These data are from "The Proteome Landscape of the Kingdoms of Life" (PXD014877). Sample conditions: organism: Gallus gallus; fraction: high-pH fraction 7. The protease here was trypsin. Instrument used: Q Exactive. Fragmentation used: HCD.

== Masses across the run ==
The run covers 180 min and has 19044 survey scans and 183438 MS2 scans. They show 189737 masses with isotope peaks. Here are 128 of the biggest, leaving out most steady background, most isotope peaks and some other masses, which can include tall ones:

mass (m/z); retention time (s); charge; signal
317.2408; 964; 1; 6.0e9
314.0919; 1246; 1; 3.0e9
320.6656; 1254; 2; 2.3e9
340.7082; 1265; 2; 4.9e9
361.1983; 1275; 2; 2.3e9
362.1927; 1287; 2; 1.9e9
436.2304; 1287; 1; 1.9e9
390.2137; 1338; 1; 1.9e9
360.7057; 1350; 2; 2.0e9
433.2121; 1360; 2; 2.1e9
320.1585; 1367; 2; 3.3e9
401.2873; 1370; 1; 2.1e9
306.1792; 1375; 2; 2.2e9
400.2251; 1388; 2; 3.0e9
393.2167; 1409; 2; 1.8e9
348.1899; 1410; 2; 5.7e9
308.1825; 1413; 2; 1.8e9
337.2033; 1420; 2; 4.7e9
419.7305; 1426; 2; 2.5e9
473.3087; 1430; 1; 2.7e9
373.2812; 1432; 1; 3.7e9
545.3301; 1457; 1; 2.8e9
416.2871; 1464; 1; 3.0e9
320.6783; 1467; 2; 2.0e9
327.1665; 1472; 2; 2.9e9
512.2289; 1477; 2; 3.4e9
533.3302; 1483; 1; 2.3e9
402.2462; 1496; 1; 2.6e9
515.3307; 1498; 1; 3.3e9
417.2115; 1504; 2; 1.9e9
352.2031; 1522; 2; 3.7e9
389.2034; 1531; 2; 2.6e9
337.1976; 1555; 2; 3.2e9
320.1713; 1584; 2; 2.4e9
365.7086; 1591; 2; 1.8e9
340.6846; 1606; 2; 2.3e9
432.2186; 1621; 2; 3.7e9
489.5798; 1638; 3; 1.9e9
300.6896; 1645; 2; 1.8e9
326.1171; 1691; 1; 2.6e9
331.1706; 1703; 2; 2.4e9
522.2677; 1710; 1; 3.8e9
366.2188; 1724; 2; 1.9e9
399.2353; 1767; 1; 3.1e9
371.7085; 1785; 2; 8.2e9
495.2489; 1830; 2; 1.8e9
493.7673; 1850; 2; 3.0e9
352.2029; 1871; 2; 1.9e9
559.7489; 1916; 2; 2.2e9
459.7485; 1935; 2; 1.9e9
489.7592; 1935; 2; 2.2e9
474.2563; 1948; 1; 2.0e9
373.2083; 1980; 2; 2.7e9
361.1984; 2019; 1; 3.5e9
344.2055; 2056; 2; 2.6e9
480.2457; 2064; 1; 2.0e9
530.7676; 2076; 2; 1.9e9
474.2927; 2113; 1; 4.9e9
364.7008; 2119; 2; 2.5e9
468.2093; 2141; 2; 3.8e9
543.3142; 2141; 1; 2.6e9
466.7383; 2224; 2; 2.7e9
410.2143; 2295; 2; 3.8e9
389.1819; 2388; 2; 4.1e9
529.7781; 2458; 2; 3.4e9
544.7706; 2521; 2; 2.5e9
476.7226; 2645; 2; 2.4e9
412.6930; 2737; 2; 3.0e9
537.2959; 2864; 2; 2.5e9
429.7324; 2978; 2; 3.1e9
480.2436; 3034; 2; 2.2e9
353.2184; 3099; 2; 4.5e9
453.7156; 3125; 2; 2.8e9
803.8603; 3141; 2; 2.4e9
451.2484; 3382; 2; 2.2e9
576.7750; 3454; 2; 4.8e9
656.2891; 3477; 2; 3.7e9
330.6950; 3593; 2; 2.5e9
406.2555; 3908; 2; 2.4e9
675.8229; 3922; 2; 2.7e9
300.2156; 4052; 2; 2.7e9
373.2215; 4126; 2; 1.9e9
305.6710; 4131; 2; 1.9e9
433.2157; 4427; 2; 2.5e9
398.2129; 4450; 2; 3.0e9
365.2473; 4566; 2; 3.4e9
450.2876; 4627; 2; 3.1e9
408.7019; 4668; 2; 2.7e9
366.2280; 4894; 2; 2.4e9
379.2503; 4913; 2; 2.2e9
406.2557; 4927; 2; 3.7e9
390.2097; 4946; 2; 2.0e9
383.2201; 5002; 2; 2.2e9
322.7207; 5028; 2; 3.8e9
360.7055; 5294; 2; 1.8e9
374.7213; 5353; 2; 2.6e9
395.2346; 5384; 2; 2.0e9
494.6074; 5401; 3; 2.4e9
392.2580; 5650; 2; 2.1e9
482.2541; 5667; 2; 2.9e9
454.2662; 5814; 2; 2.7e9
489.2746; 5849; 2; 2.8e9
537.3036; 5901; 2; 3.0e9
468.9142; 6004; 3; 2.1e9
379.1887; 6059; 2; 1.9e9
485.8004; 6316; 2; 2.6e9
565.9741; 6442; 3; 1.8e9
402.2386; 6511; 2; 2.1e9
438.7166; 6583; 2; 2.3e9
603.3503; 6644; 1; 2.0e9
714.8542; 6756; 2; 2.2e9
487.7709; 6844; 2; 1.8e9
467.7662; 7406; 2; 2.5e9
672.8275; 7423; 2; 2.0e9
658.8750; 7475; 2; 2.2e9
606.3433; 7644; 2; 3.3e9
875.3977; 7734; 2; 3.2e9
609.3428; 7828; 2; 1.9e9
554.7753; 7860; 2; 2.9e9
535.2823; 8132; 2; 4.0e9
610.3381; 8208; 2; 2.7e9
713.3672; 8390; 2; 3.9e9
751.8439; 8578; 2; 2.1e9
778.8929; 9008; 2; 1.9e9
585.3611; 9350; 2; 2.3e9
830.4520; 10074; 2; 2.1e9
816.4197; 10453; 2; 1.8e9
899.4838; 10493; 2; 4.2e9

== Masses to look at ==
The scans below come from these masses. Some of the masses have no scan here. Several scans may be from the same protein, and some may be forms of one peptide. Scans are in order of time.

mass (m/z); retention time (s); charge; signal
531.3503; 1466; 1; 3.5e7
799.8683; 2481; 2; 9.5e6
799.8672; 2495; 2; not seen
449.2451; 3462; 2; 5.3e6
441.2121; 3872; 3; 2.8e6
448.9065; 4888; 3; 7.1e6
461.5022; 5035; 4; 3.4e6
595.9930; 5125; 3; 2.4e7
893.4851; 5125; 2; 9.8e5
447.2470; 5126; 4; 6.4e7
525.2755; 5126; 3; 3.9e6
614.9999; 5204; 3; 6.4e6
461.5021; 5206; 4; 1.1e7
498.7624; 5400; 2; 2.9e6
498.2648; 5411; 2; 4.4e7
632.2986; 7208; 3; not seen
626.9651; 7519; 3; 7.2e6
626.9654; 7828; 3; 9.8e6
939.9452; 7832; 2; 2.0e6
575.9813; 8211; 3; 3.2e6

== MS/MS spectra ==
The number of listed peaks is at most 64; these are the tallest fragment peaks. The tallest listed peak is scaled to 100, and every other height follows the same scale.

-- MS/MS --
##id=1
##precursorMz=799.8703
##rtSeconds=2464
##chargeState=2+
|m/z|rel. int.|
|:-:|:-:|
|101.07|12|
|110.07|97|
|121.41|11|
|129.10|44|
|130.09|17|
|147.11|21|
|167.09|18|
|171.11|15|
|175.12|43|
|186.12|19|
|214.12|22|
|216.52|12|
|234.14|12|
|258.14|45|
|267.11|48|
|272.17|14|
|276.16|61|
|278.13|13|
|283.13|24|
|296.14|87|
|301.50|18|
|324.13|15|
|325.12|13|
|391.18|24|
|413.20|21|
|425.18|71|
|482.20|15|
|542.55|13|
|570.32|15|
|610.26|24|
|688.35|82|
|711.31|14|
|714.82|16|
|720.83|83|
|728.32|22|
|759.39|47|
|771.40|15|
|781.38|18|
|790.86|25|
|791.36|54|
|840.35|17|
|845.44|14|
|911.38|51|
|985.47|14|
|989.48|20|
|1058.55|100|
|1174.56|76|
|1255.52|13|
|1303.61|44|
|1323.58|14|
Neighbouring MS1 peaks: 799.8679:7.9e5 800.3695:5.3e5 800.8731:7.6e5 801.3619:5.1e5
Peptide: SAHEGQTEAPSIDEK (0.99)
Matched peaks:
mz,ion
147.11,y(1)
276.16,y(2)
391.18,y(3)
688.35,y(6)
759.39,y(7)
989.48,y(9)
1174.56,y(11)
1303.61,y(12)
720.83,y(13) 2+
296.14,b(3)
425.18,b(4)
482.20,b(5)
610.26,b(6)
711.31,b(7)
840.35,b(8)
911.38,b(9)
1323.58,b(13)
129.10,y(1)-H2O
130.09,y(1)-NH3
258.14,y(2)-H2O
278.13,b(3)-H2O
790.86,p-H2O 2+
791.36,p-NH3 2+
267.11,internal HE
413.20,internal PSID
101.07,immonium Q
110.07,immonium H

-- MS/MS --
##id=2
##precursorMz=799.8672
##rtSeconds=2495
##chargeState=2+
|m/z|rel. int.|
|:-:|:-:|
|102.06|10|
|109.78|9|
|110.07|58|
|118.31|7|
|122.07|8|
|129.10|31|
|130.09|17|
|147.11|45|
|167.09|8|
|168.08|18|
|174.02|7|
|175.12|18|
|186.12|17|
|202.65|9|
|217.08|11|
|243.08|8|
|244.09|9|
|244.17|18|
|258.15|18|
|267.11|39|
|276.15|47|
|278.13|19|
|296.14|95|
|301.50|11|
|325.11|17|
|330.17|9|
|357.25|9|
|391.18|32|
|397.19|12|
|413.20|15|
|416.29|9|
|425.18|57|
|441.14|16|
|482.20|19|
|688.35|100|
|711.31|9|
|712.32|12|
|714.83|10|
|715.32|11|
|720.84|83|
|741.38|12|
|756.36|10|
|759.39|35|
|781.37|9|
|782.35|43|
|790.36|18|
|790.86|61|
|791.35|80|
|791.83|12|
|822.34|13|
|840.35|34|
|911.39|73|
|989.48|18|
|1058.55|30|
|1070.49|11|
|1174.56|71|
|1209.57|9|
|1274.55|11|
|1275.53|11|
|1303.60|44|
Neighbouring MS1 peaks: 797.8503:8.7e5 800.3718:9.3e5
Same precursor as scan 1. Recurring here: scan 1's y(2), y(3), y(6), y(7), y(9), y(11), y(12) and y(13) 2+.
Peptide: SAHEGQTEAPSIDEK (0.99)
Matched peaks:
mz,ion
147.11,y(1)
276.15,y(2)
391.18,y(3)
688.35,y(6)
759.39,y(7)
989.48,y(9)
1174.56,y(11)
1303.60,y(12)
720.84,y(13) 2+
756.36,y(14) 2+
296.14,b(3)
425.18,b(4)
482.20,b(5)
711.31,b(7)
840.35,b(8)
911.39,b(9)
129.10,y(1)-H2O
130.09,y(1)-NH3
258.15,y(2)-H2O
741.38,y(7)-H2O
712.32,y(13)-NH3 2+
278.13,b(3)-H2O
822.34,b(8)-H2O
397.19,a(4)
790.86,p-H2O 2+
791.35,p-NH3 2+
267.11,internal HE
413.20,internal PSID
102.06,immonium E
110.07,immonium H

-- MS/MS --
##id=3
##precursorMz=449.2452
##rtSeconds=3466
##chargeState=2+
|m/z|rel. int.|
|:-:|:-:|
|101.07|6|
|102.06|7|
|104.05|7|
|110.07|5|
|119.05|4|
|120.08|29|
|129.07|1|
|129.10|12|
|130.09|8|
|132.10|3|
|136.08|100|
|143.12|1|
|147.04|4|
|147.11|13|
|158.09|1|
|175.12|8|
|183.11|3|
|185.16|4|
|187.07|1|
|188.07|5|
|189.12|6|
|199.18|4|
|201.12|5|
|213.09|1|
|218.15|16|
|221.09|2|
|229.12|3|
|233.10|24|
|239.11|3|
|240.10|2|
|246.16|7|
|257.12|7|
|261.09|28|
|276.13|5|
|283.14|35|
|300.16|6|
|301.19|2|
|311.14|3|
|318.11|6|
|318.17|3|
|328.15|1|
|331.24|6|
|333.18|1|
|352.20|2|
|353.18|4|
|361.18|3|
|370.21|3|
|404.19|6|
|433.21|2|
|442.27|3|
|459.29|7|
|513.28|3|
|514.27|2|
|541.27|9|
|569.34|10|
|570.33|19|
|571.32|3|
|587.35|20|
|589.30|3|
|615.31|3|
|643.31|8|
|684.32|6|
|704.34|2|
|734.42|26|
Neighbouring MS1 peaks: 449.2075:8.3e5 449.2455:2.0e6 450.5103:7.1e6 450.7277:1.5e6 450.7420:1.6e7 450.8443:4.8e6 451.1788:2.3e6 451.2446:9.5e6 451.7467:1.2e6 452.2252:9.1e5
Peptide: YFQQIAK (0.99)
Matched peaks:
mz,ion
147.11,y(1)
218.15,y(2)
331.24,y(3)
459.29,y(4)
587.35,y(5)
734.42,y(6)
311.14,b(2)
129.10,y(1)-H2O
130.09,y(1)-NH3
201.12,y(2)-NH3
442.27,y(4)-NH3
570.33,y(5)-NH3
283.14,a(2)
257.12,internal QQ
276.13,internal FQ
370.21,internal QQI
404.19,internal FQQ
101.07,immonium Q
120.08,immonium F
136.08,immonium Y

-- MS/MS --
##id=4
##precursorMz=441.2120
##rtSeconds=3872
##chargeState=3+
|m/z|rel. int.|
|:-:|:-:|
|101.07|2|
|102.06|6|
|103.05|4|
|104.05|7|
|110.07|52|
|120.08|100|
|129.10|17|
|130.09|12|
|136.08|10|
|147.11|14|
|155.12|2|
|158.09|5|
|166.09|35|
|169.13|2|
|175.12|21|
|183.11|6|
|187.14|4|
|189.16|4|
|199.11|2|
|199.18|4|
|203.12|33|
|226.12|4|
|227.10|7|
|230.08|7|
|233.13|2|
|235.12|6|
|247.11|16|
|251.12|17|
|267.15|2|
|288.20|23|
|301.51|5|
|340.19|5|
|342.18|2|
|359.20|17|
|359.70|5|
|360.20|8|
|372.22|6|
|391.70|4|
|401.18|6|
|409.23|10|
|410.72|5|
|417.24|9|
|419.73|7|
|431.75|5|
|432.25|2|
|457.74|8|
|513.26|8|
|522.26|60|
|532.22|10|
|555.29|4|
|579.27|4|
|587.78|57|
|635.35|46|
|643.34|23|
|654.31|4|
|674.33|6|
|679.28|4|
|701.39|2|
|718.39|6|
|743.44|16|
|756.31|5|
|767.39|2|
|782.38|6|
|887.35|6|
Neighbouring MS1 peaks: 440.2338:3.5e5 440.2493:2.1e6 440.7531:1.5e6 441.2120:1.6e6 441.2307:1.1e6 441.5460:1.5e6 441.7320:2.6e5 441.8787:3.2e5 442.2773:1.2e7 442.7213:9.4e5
Peptide: FMERDPEELR (0.99)
Matched peaks:
mz,ion
175.12,y(1)
288.20,y(2)
417.24,y(3)
643.34,y(5)
457.74,y(7) 2+
522.26,y(8) 2+
587.78,y(9) 2+
679.28,b(5)
158.09,y(1)-NH3
513.26,y(8)-H2O 2+
579.27,y(9)-NH3 2+
251.12,a(2)
199.11,internal PE-CO
227.10,internal PE
401.18,internal ERD
532.22,internal MERD
102.06,immonium E
104.05,immonium M
120.08,immonium F

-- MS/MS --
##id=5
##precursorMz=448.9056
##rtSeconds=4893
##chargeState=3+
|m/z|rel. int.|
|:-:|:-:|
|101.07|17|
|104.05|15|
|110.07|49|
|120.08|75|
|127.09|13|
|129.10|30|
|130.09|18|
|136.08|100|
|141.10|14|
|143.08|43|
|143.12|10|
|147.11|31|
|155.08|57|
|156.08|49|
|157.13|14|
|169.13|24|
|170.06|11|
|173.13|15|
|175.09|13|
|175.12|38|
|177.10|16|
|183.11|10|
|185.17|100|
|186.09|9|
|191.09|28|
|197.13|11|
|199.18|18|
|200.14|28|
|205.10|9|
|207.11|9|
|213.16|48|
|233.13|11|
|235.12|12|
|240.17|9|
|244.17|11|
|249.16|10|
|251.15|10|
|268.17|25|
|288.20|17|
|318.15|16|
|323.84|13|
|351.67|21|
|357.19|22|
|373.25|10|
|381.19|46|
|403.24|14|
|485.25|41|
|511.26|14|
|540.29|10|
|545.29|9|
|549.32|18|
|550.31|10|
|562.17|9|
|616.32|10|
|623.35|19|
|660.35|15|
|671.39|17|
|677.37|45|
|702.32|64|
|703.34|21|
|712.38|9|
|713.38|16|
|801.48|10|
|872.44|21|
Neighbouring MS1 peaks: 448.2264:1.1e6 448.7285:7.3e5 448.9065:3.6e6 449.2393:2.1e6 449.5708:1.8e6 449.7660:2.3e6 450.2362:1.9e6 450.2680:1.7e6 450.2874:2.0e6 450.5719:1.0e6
Peptide: VIYPGLPSHPQH (0.99)
Matched peaks:
mz,ion
156.08,y(1)
381.19,y(3)
351.67,y(6) 2+
872.44,y(8)
485.25,y(9) 2+
323.84,y(9) 3+
213.16,b(2)
185.17,a(2)
268.17,internal PGL
318.15,internal YPG
101.07,immonium Q
110.07,immonium H
136.08,immonium Y

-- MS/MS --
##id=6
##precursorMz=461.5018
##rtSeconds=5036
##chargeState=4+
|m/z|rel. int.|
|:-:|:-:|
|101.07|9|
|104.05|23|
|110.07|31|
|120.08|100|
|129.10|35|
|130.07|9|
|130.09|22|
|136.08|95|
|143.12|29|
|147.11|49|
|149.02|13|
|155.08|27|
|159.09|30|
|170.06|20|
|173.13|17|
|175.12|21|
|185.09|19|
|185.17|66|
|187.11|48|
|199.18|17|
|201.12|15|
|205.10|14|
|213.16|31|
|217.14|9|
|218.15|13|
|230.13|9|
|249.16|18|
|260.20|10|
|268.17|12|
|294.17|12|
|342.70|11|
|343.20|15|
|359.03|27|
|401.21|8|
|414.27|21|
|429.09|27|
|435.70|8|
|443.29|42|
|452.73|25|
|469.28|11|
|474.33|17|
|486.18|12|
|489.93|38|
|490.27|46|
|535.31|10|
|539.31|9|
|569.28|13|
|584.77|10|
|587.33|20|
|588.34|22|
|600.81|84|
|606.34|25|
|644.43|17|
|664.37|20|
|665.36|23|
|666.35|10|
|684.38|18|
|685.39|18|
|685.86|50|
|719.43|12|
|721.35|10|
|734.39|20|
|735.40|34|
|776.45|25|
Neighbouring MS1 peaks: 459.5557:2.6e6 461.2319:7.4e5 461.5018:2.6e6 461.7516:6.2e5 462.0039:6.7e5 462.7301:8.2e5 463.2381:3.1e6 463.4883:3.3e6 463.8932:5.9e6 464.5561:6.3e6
Peptide: VIYPGLPSH[+57.0215]PQHELAK (0.15) or VIYPGLPSHPQH[+57.0215]ELAK (0.15) or other (0.70)
The fragments leave the site open.
Matched peaks (best match):
mz,ion
147.11,y(1)
218.15,y(2)
600.81,y(10) 2+
685.86,y(12) 2+
734.39,y(13) 2+
489.93,y(13) 3+
213.16,b(2)
129.10,y(1)-H2O
130.09,y(1)-NH3
201.12,y(2)-NH3
185.17,a(2)
268.17,internal PGL
101.07,immonium Q
110.07,immonium H
136.08,immonium Y

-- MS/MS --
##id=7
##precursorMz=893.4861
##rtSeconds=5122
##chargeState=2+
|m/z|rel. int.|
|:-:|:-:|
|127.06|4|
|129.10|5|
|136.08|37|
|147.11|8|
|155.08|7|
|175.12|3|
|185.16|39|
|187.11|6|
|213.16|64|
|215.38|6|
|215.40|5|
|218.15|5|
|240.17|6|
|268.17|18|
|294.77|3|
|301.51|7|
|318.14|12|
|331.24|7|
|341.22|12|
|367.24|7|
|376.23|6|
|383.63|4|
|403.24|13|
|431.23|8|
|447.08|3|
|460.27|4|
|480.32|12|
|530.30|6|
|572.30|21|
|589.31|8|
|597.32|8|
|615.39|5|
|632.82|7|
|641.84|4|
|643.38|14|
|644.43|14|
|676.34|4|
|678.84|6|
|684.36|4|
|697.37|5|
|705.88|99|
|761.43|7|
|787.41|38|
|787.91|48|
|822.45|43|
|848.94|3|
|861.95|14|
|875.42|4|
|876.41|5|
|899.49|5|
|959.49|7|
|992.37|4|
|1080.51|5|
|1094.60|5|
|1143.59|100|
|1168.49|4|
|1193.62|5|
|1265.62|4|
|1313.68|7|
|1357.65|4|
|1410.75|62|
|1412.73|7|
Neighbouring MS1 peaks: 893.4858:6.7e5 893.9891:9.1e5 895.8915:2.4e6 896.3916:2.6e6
Compared with scan 5, the neutral mass is about 441.26 Da heavier. Recurring here: that scan's b(2). Moved by the same mass, divided by the ion's charge: scan 5's y(3) to 822.45 (y(7) here), y(6) 2+ to 572.30 (y(10) 2+ here), y(8) to 1313.68 (y(12) here), y(9) 2+ to 705.88 (y(13) 2+ here).
Peptide: VIYPGLPSHPQHELAK (0.99)
Matched peaks:
mz,ion
147.11,y(1)
218.15,y(2)
331.24,y(3)
460.27,y(4)
822.45,y(7)
1143.59,y(10)
572.30,y(10) 2+
1313.68,y(12)
1410.75,y(13)
705.88,y(13) 2+
787.41,y(14) 2+
213.16,b(2)
376.23,b(3)
530.30,b(5)
643.38,b(6)
129.10,y(1)-H2O
697.37,y(13)-NH3 2+
185.16,a(2)
615.39,a(6)
155.08,internal PG
268.17,internal PGL
318.14,internal YPG
431.23,internal IYPG
589.31,internal PGLPSH
676.34,internal PQHELA
136.08,immonium Y
787.91,y(14) 2+ 13C

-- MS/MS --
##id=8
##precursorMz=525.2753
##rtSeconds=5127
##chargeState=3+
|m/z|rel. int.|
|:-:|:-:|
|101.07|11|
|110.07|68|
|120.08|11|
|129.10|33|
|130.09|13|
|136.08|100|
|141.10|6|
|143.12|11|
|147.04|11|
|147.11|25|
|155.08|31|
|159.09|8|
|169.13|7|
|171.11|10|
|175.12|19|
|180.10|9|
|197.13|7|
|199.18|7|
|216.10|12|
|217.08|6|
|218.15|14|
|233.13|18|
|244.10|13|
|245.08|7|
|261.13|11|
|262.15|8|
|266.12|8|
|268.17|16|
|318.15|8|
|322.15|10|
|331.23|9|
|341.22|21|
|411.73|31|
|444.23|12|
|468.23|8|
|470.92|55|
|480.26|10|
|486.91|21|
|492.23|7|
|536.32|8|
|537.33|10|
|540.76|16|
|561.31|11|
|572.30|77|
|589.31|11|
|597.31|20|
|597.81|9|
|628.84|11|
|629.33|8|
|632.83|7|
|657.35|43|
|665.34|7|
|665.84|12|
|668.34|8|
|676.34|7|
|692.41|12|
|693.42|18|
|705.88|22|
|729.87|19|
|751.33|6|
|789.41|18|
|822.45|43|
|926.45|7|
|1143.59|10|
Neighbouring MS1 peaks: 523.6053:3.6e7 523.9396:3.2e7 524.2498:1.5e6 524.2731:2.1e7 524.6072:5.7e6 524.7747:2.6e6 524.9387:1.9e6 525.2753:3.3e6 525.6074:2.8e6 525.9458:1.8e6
Relative to scan 7, this peptide measures about 212.15 Da lighter. The two peak together, so the shorter may have broken off the longer in the ion source. Shared peaks include scan 7's y(1), y(2), y(3), y(7), y(10), y(10) 2+ and y(13) 2+. Shifted by that mass: scan 7's b(5) to 318.15 (b(3) here).
Peptide: YPGLPSHPQHELAK (0.99)
Matched peaks:
mz,ion
147.11,y(1)
218.15,y(2)
331.23,y(3)
822.45,y(7)
411.73,y(7) 2+
480.26,y(8) 2+
1143.59,y(10)
572.30,y(10) 2+
628.84,y(11) 2+
657.35,y(12) 2+
705.88,y(13) 2+
470.92,y(13) 3+
261.13,b(2)
318.15,b(3)
129.10,y(1)-H2O
130.09,y(1)-NH3
233.13,a(2)
143.12,internal GL-CO
155.08,internal PG
171.11,internal GL
266.12,internal QH
268.17,internal PGL
322.15,internal PSH
589.31,internal PGLPSH
676.34,internal PQHELA
101.07,immonium Q
110.07,immonium H
136.08,immonium Y

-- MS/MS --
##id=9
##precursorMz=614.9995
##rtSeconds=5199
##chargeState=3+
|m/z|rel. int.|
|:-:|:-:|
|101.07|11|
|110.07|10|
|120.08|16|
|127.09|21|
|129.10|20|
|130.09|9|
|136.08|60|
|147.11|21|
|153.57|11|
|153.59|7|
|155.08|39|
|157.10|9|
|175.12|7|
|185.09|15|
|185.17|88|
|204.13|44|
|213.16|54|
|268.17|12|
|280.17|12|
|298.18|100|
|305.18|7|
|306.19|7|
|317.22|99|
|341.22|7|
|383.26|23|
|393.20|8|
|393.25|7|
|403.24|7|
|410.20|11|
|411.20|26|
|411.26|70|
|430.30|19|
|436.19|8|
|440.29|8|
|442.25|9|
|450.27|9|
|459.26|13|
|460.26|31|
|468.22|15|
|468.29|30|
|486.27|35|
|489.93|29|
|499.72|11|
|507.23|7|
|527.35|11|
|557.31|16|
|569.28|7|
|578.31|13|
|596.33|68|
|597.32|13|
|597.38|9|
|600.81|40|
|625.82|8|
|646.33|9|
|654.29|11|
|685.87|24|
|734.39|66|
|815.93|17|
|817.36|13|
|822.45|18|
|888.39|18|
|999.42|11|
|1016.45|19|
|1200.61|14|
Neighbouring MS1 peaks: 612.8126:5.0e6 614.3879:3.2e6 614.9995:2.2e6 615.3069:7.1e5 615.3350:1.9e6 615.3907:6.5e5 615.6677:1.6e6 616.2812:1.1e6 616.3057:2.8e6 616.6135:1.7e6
Peptide: VIYPGLPSH[+57.0215]PQHELAK (0.35) or other (0.65)
Matched peaks:
mz,ion
147.11,y(1)
822.45,y(7)
1200.61,y(10)
600.81,y(10) 2+
685.87,y(12) 2+
734.39,y(13) 2+
489.93,y(13) 3+
815.93,y(14) 2+
213.16,b(2)
129.10,y(1)-H2O
130.09,y(1)-NH3
185.17,a(2)
268.17,internal PGL
280.17,internal LPS-H2O
298.18,internal LPS
101.07,immonium Q
110.07,immonium H
136.08,immonium Y

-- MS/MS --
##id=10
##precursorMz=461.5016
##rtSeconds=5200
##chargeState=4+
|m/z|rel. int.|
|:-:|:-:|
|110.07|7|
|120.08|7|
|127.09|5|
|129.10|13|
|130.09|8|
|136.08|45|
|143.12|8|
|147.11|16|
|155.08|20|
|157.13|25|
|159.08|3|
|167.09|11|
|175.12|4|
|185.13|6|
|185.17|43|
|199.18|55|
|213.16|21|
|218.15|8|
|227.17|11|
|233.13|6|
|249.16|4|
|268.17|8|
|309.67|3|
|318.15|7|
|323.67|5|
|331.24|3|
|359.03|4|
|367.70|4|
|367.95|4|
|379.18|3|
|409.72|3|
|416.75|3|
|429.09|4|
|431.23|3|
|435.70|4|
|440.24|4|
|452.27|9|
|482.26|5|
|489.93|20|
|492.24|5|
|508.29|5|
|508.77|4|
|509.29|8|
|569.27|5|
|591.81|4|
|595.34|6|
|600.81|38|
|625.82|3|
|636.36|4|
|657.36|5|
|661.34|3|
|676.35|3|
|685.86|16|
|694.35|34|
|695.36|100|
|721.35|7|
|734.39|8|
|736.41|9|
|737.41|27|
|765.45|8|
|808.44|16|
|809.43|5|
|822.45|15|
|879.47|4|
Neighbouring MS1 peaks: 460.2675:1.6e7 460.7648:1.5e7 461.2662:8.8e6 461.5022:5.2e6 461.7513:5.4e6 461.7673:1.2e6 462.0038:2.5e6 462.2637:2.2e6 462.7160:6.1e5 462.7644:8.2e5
Peptide: VIYPGLPSHPQH[+57.0215]ELAK (0.45) or VIYPGLPSH[+57.0215]PQHELAK (0.15) or VIYPGLPSHPQHE[+57.0215]LAK (0.10) or other (0.30)
The fragments leave the site open.
Matched peaks (best match):
mz,ion
147.11,y(1)
218.15,y(2)
331.24,y(3)
879.47,y(7)
440.24,y(7) 2+
508.77,y(8) 2+
600.81,y(10) 2+
657.36,y(11) 2+
685.86,y(12) 2+
734.39,y(13) 2+
489.93,y(13) 3+
367.70,y(13) 4+
213.16,b(2)
129.10,y(1)-H2O
130.09,y(1)-NH3
431.23,y(7)-H2O 2+
591.81,y(10)-H2O 2+
185.17,a(2)
268.17,internal PGL
318.15,internal YPG
110.07,immonium H
136.08,immonium Y
367.95,y(13) 4+ 13C

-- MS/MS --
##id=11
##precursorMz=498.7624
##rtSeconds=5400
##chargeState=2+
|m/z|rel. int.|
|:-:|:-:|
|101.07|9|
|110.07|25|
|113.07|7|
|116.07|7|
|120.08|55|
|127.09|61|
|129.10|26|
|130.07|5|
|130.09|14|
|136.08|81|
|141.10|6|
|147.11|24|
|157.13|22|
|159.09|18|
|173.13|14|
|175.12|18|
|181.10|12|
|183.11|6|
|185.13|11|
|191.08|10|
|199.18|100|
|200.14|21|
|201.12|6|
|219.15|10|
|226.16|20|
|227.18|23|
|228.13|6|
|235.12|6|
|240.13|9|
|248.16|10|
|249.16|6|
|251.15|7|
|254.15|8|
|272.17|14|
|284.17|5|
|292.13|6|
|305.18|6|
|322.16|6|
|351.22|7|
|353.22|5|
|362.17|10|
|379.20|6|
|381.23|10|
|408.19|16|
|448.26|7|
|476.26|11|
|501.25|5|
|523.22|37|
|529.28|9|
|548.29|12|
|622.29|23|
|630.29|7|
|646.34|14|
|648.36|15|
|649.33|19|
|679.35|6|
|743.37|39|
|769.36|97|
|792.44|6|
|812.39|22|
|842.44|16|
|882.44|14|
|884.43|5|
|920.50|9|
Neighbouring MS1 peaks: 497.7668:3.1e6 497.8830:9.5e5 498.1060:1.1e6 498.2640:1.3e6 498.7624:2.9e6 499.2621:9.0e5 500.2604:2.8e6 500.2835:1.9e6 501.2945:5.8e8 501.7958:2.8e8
Peptide: IIFVDC[+57.0215]TK isolated at M+1 (0.90)
Matched peaks:
mz,ion
147.11,y(1)
248.16,y(2)
408.19,y(3)
523.22,y(4)
622.29,y(5)
769.36,y(6)
882.44,y(7)
227.18,b(2)
129.10,y(1)-H2O
130.09,y(1)-NH3
199.18,a(2)
362.17,internal FVD
120.08,immonium F

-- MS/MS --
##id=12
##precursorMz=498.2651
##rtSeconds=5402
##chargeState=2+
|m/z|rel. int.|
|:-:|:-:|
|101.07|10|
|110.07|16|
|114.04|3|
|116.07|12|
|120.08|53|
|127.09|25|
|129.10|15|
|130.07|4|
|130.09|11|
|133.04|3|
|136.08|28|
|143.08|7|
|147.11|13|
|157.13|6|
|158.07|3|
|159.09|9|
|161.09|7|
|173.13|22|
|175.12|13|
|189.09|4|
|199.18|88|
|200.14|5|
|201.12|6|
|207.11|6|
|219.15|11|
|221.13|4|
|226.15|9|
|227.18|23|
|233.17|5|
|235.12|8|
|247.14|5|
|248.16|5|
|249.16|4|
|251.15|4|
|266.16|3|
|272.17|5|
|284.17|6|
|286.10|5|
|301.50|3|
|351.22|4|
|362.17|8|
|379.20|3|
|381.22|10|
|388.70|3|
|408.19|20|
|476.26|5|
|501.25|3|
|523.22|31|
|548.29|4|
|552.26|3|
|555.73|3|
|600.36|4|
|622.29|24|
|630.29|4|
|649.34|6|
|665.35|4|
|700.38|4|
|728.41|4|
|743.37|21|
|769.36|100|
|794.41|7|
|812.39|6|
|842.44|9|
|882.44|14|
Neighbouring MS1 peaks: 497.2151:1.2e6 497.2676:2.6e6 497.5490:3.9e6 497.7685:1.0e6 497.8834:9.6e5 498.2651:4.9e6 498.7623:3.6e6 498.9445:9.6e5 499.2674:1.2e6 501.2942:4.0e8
Peptide: IIFVDC[+57.0215]TK (0.99)
Matched peaks:
mz,ion
147.11,y(1)
248.16,y(2)
408.19,y(3)
523.22,y(4)
622.29,y(5)
769.36,y(6)
882.44,y(7)
227.18,b(2)
129.10,y(1)-H2O
130.09,y(1)-NH3
199.18,a(2)
219.15,internal FV-CO
247.14,internal FV
362.17,internal FVD
120.08,immonium F
133.04,immonium C(cam)

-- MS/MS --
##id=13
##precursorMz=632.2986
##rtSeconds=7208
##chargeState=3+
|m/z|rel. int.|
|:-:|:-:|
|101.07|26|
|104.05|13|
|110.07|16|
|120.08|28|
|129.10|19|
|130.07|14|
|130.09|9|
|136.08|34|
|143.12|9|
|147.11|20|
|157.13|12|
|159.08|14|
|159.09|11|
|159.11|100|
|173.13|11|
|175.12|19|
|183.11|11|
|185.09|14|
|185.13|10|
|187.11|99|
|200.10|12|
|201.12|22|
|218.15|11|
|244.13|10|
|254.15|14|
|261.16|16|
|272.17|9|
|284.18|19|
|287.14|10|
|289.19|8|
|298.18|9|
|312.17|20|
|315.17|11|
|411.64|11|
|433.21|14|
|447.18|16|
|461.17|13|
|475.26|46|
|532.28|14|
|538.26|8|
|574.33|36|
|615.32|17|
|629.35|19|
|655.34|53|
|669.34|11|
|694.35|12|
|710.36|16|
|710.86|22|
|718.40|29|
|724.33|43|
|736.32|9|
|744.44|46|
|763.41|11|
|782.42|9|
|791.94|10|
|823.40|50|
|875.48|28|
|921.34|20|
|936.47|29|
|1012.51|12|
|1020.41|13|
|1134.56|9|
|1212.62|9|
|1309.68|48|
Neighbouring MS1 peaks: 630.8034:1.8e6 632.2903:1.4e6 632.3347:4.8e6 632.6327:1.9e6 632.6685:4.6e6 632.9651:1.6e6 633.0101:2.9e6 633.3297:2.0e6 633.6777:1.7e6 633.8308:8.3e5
Peptide: YM[+15.9949]N[+0.9840]GHSDVVMGLVSVNR (0.80) or other (0.20)
Matched peaks:
mz,ion
175.12,y(1)
475.26,y(4)
574.33,y(5)
744.44,y(7)
875.48,y(8)
411.64,b(7) 2+
921.34,b(8)
461.17,b(8) 2+
1020.41,b(9)
104.05,immonium M
110.07,immonium H
136.08,immonium Y

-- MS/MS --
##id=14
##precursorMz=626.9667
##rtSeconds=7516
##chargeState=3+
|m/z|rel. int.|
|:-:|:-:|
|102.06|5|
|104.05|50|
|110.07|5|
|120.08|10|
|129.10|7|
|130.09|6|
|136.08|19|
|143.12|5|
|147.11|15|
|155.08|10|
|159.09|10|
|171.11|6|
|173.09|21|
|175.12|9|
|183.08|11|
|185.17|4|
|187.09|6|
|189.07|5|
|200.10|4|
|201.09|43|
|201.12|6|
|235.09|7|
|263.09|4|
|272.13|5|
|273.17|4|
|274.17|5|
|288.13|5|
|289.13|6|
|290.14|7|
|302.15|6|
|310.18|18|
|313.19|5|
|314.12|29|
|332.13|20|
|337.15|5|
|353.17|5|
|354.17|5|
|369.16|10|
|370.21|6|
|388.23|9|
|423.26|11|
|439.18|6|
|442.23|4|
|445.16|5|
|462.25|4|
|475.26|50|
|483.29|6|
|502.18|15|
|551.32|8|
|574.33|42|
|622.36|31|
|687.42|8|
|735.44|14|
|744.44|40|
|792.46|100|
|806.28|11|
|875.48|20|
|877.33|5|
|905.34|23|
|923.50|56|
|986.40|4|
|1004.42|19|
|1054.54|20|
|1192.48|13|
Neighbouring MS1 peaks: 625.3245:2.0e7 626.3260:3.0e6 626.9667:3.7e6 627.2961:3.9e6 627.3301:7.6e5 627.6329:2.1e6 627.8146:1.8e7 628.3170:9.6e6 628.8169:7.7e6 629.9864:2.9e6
Peptide: YMN[+0.9840]GHSDVVMGLVSVNR (0.90)
Matched peaks:
mz,ion
175.12,y(1)
388.23,y(3)
475.26,y(4)
574.33,y(5)
687.42,y(6)
744.44,y(7)
875.48,y(8)
806.28,b(7)
905.34,b(8)
1004.42,b(9)
1192.48,b(11)
272.13,y(2)-NH3
986.40,b(9)-H2O
302.15,internal MGL
104.05,immonium M
110.07,immonium H
136.08,immonium Y

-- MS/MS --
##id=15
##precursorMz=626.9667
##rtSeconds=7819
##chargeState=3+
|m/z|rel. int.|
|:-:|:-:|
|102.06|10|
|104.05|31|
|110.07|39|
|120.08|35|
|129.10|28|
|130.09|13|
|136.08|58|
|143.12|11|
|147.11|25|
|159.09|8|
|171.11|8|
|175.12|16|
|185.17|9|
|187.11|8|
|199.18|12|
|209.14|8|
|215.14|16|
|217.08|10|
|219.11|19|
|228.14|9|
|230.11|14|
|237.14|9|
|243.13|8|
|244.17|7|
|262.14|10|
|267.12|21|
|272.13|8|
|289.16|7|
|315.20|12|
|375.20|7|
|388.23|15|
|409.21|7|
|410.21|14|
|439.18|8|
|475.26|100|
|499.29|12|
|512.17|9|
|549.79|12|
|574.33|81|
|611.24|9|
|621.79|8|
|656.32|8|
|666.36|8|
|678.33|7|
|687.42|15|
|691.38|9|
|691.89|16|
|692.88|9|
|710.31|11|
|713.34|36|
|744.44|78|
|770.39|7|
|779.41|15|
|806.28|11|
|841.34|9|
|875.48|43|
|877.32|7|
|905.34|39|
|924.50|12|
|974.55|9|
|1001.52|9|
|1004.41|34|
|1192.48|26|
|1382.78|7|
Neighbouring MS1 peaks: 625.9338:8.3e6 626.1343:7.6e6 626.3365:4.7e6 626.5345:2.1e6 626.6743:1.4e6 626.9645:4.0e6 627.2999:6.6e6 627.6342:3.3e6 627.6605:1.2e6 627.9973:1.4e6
Same precursor as scan 14, but 5 min later. Recurring here: that scan's b(11), y(1), y(3), y(4), y(5), y(6), y(7) and y(8).
Peptide: YMN[+0.9840]GHSDVVMGLVSVNR (0.90)
Matched peaks:
mz,ion
175.12,y(1)
289.16,y(2)
388.23,y(3)
475.26,y(4)
574.33,y(5)
687.42,y(6)
744.44,y(7)
875.48,y(8)
974.55,y(9)
806.28,b(7)
905.34,b(8)
1004.41,b(9)
1192.48,b(11)
272.13,y(2)-NH3
267.12,a(2)
143.12,internal GL-CO
171.11,internal GL
187.11,internal VS
104.05,immonium M
110.07,immonium H
136.08,immonium Y

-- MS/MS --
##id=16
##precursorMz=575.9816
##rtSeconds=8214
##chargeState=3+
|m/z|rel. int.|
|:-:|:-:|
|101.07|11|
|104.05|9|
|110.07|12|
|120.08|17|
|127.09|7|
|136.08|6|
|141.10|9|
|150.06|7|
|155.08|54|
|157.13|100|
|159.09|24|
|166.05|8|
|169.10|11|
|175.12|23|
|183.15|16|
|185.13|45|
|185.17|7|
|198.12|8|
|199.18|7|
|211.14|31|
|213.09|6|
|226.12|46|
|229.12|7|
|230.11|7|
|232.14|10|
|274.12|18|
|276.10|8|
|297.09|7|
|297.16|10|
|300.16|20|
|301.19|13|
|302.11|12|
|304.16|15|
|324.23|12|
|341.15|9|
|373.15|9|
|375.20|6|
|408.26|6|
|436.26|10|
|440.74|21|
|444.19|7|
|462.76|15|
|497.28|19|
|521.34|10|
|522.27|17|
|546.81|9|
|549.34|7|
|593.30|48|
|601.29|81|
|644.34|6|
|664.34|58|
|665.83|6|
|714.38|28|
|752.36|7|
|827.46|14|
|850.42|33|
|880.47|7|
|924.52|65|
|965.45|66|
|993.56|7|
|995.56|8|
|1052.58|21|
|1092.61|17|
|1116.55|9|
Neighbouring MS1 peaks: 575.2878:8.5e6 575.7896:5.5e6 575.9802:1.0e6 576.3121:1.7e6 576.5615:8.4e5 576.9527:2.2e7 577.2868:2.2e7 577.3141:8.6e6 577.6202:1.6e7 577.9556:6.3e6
Peptide: IALVNVGGHLYELDGR (0.40) or other (0.60)
Matched peaks:
mz,ion
175.12,y(1)
232.14,y(2)
752.36,y(6)
1116.55,y(10)
185.13,b(2)
157.13,a(2)
110.07,immonium H
136.08,immonium Y

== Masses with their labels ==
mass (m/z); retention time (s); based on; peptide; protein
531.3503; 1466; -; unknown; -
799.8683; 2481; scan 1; SAHEGQTEAPSIDEK; UCH-6 (or a close relative)
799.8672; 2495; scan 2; SAHEGQTEAPSIDEK; UCH-6 (or a close relative)
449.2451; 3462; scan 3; YFQQIAK; CTH
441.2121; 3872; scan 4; FMERDPEELR; UCH-6
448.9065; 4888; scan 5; VIYPGLPSHPQH; CTH (or a close relative)
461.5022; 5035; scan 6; VIYPGLPSH[+57.0215]PQHELAK (only a guess); CTH, if the peptide is right
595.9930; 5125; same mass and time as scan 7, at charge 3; VIYPGLPSHPQHELAK; CTH
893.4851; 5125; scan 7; VIYPGLPSHPQHELAK; CTH
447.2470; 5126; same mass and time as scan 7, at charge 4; VIYPGLPSHPQHELAK; CTH
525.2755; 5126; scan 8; YPGLPSHPQHELAK; CTH
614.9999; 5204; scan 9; VIYPGLPSH[+57.0215]PQHELAK (only a guess); CTH, if the peptide is right
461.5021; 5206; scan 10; VIYPGLPSHPQH[+57.0215]ELAK (only a guess); CTH, if the peptide is right
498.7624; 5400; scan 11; IIFVDC[+57.0215]TK isolated at M+1; CTH
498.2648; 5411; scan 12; IIFVDC[+57.0215]TK; CTH
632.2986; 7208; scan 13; YM[+15.9949]N[+0.9840]GHSDVVMGLVSVNR (uncertain); CTH, if the peptide is right
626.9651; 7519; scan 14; YMN[+0.9840]GHSDVVMGLVSVNR; CTH
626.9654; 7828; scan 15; YMN[+0.9840]GHSDVVMGLVSVNR; CTH
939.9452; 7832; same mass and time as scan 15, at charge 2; YMN[+0.9840]GHSDVVMGLVSVNR; CTH
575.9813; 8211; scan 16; IALVNVGGHLYELDGR (only a guess); UCH-6, if the peptide is right

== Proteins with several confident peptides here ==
- Scans 1, 2 and 4: 2 peptides of Ubiquitin carboxyl-terminal hydrolase (UCH-6, Q9PW67). These scans cover residues 151-165 and 212-221 of its 230 residues. 1 of the peptides could also come from a close relative. Scan 16 may belong here too.
- Scans 3, 5, 7, 8, 11, 12, 14 and 15: 6 peptides of Cystathionine gamma-lyase (CTH, E1BYF1). These scans cover residues 114-120, 126-133, 207-223 and 283-298 of its 399 residues. 1 of the peptides could also come from a close relative. Scans 6, 9, 10 and 13 may belong here too.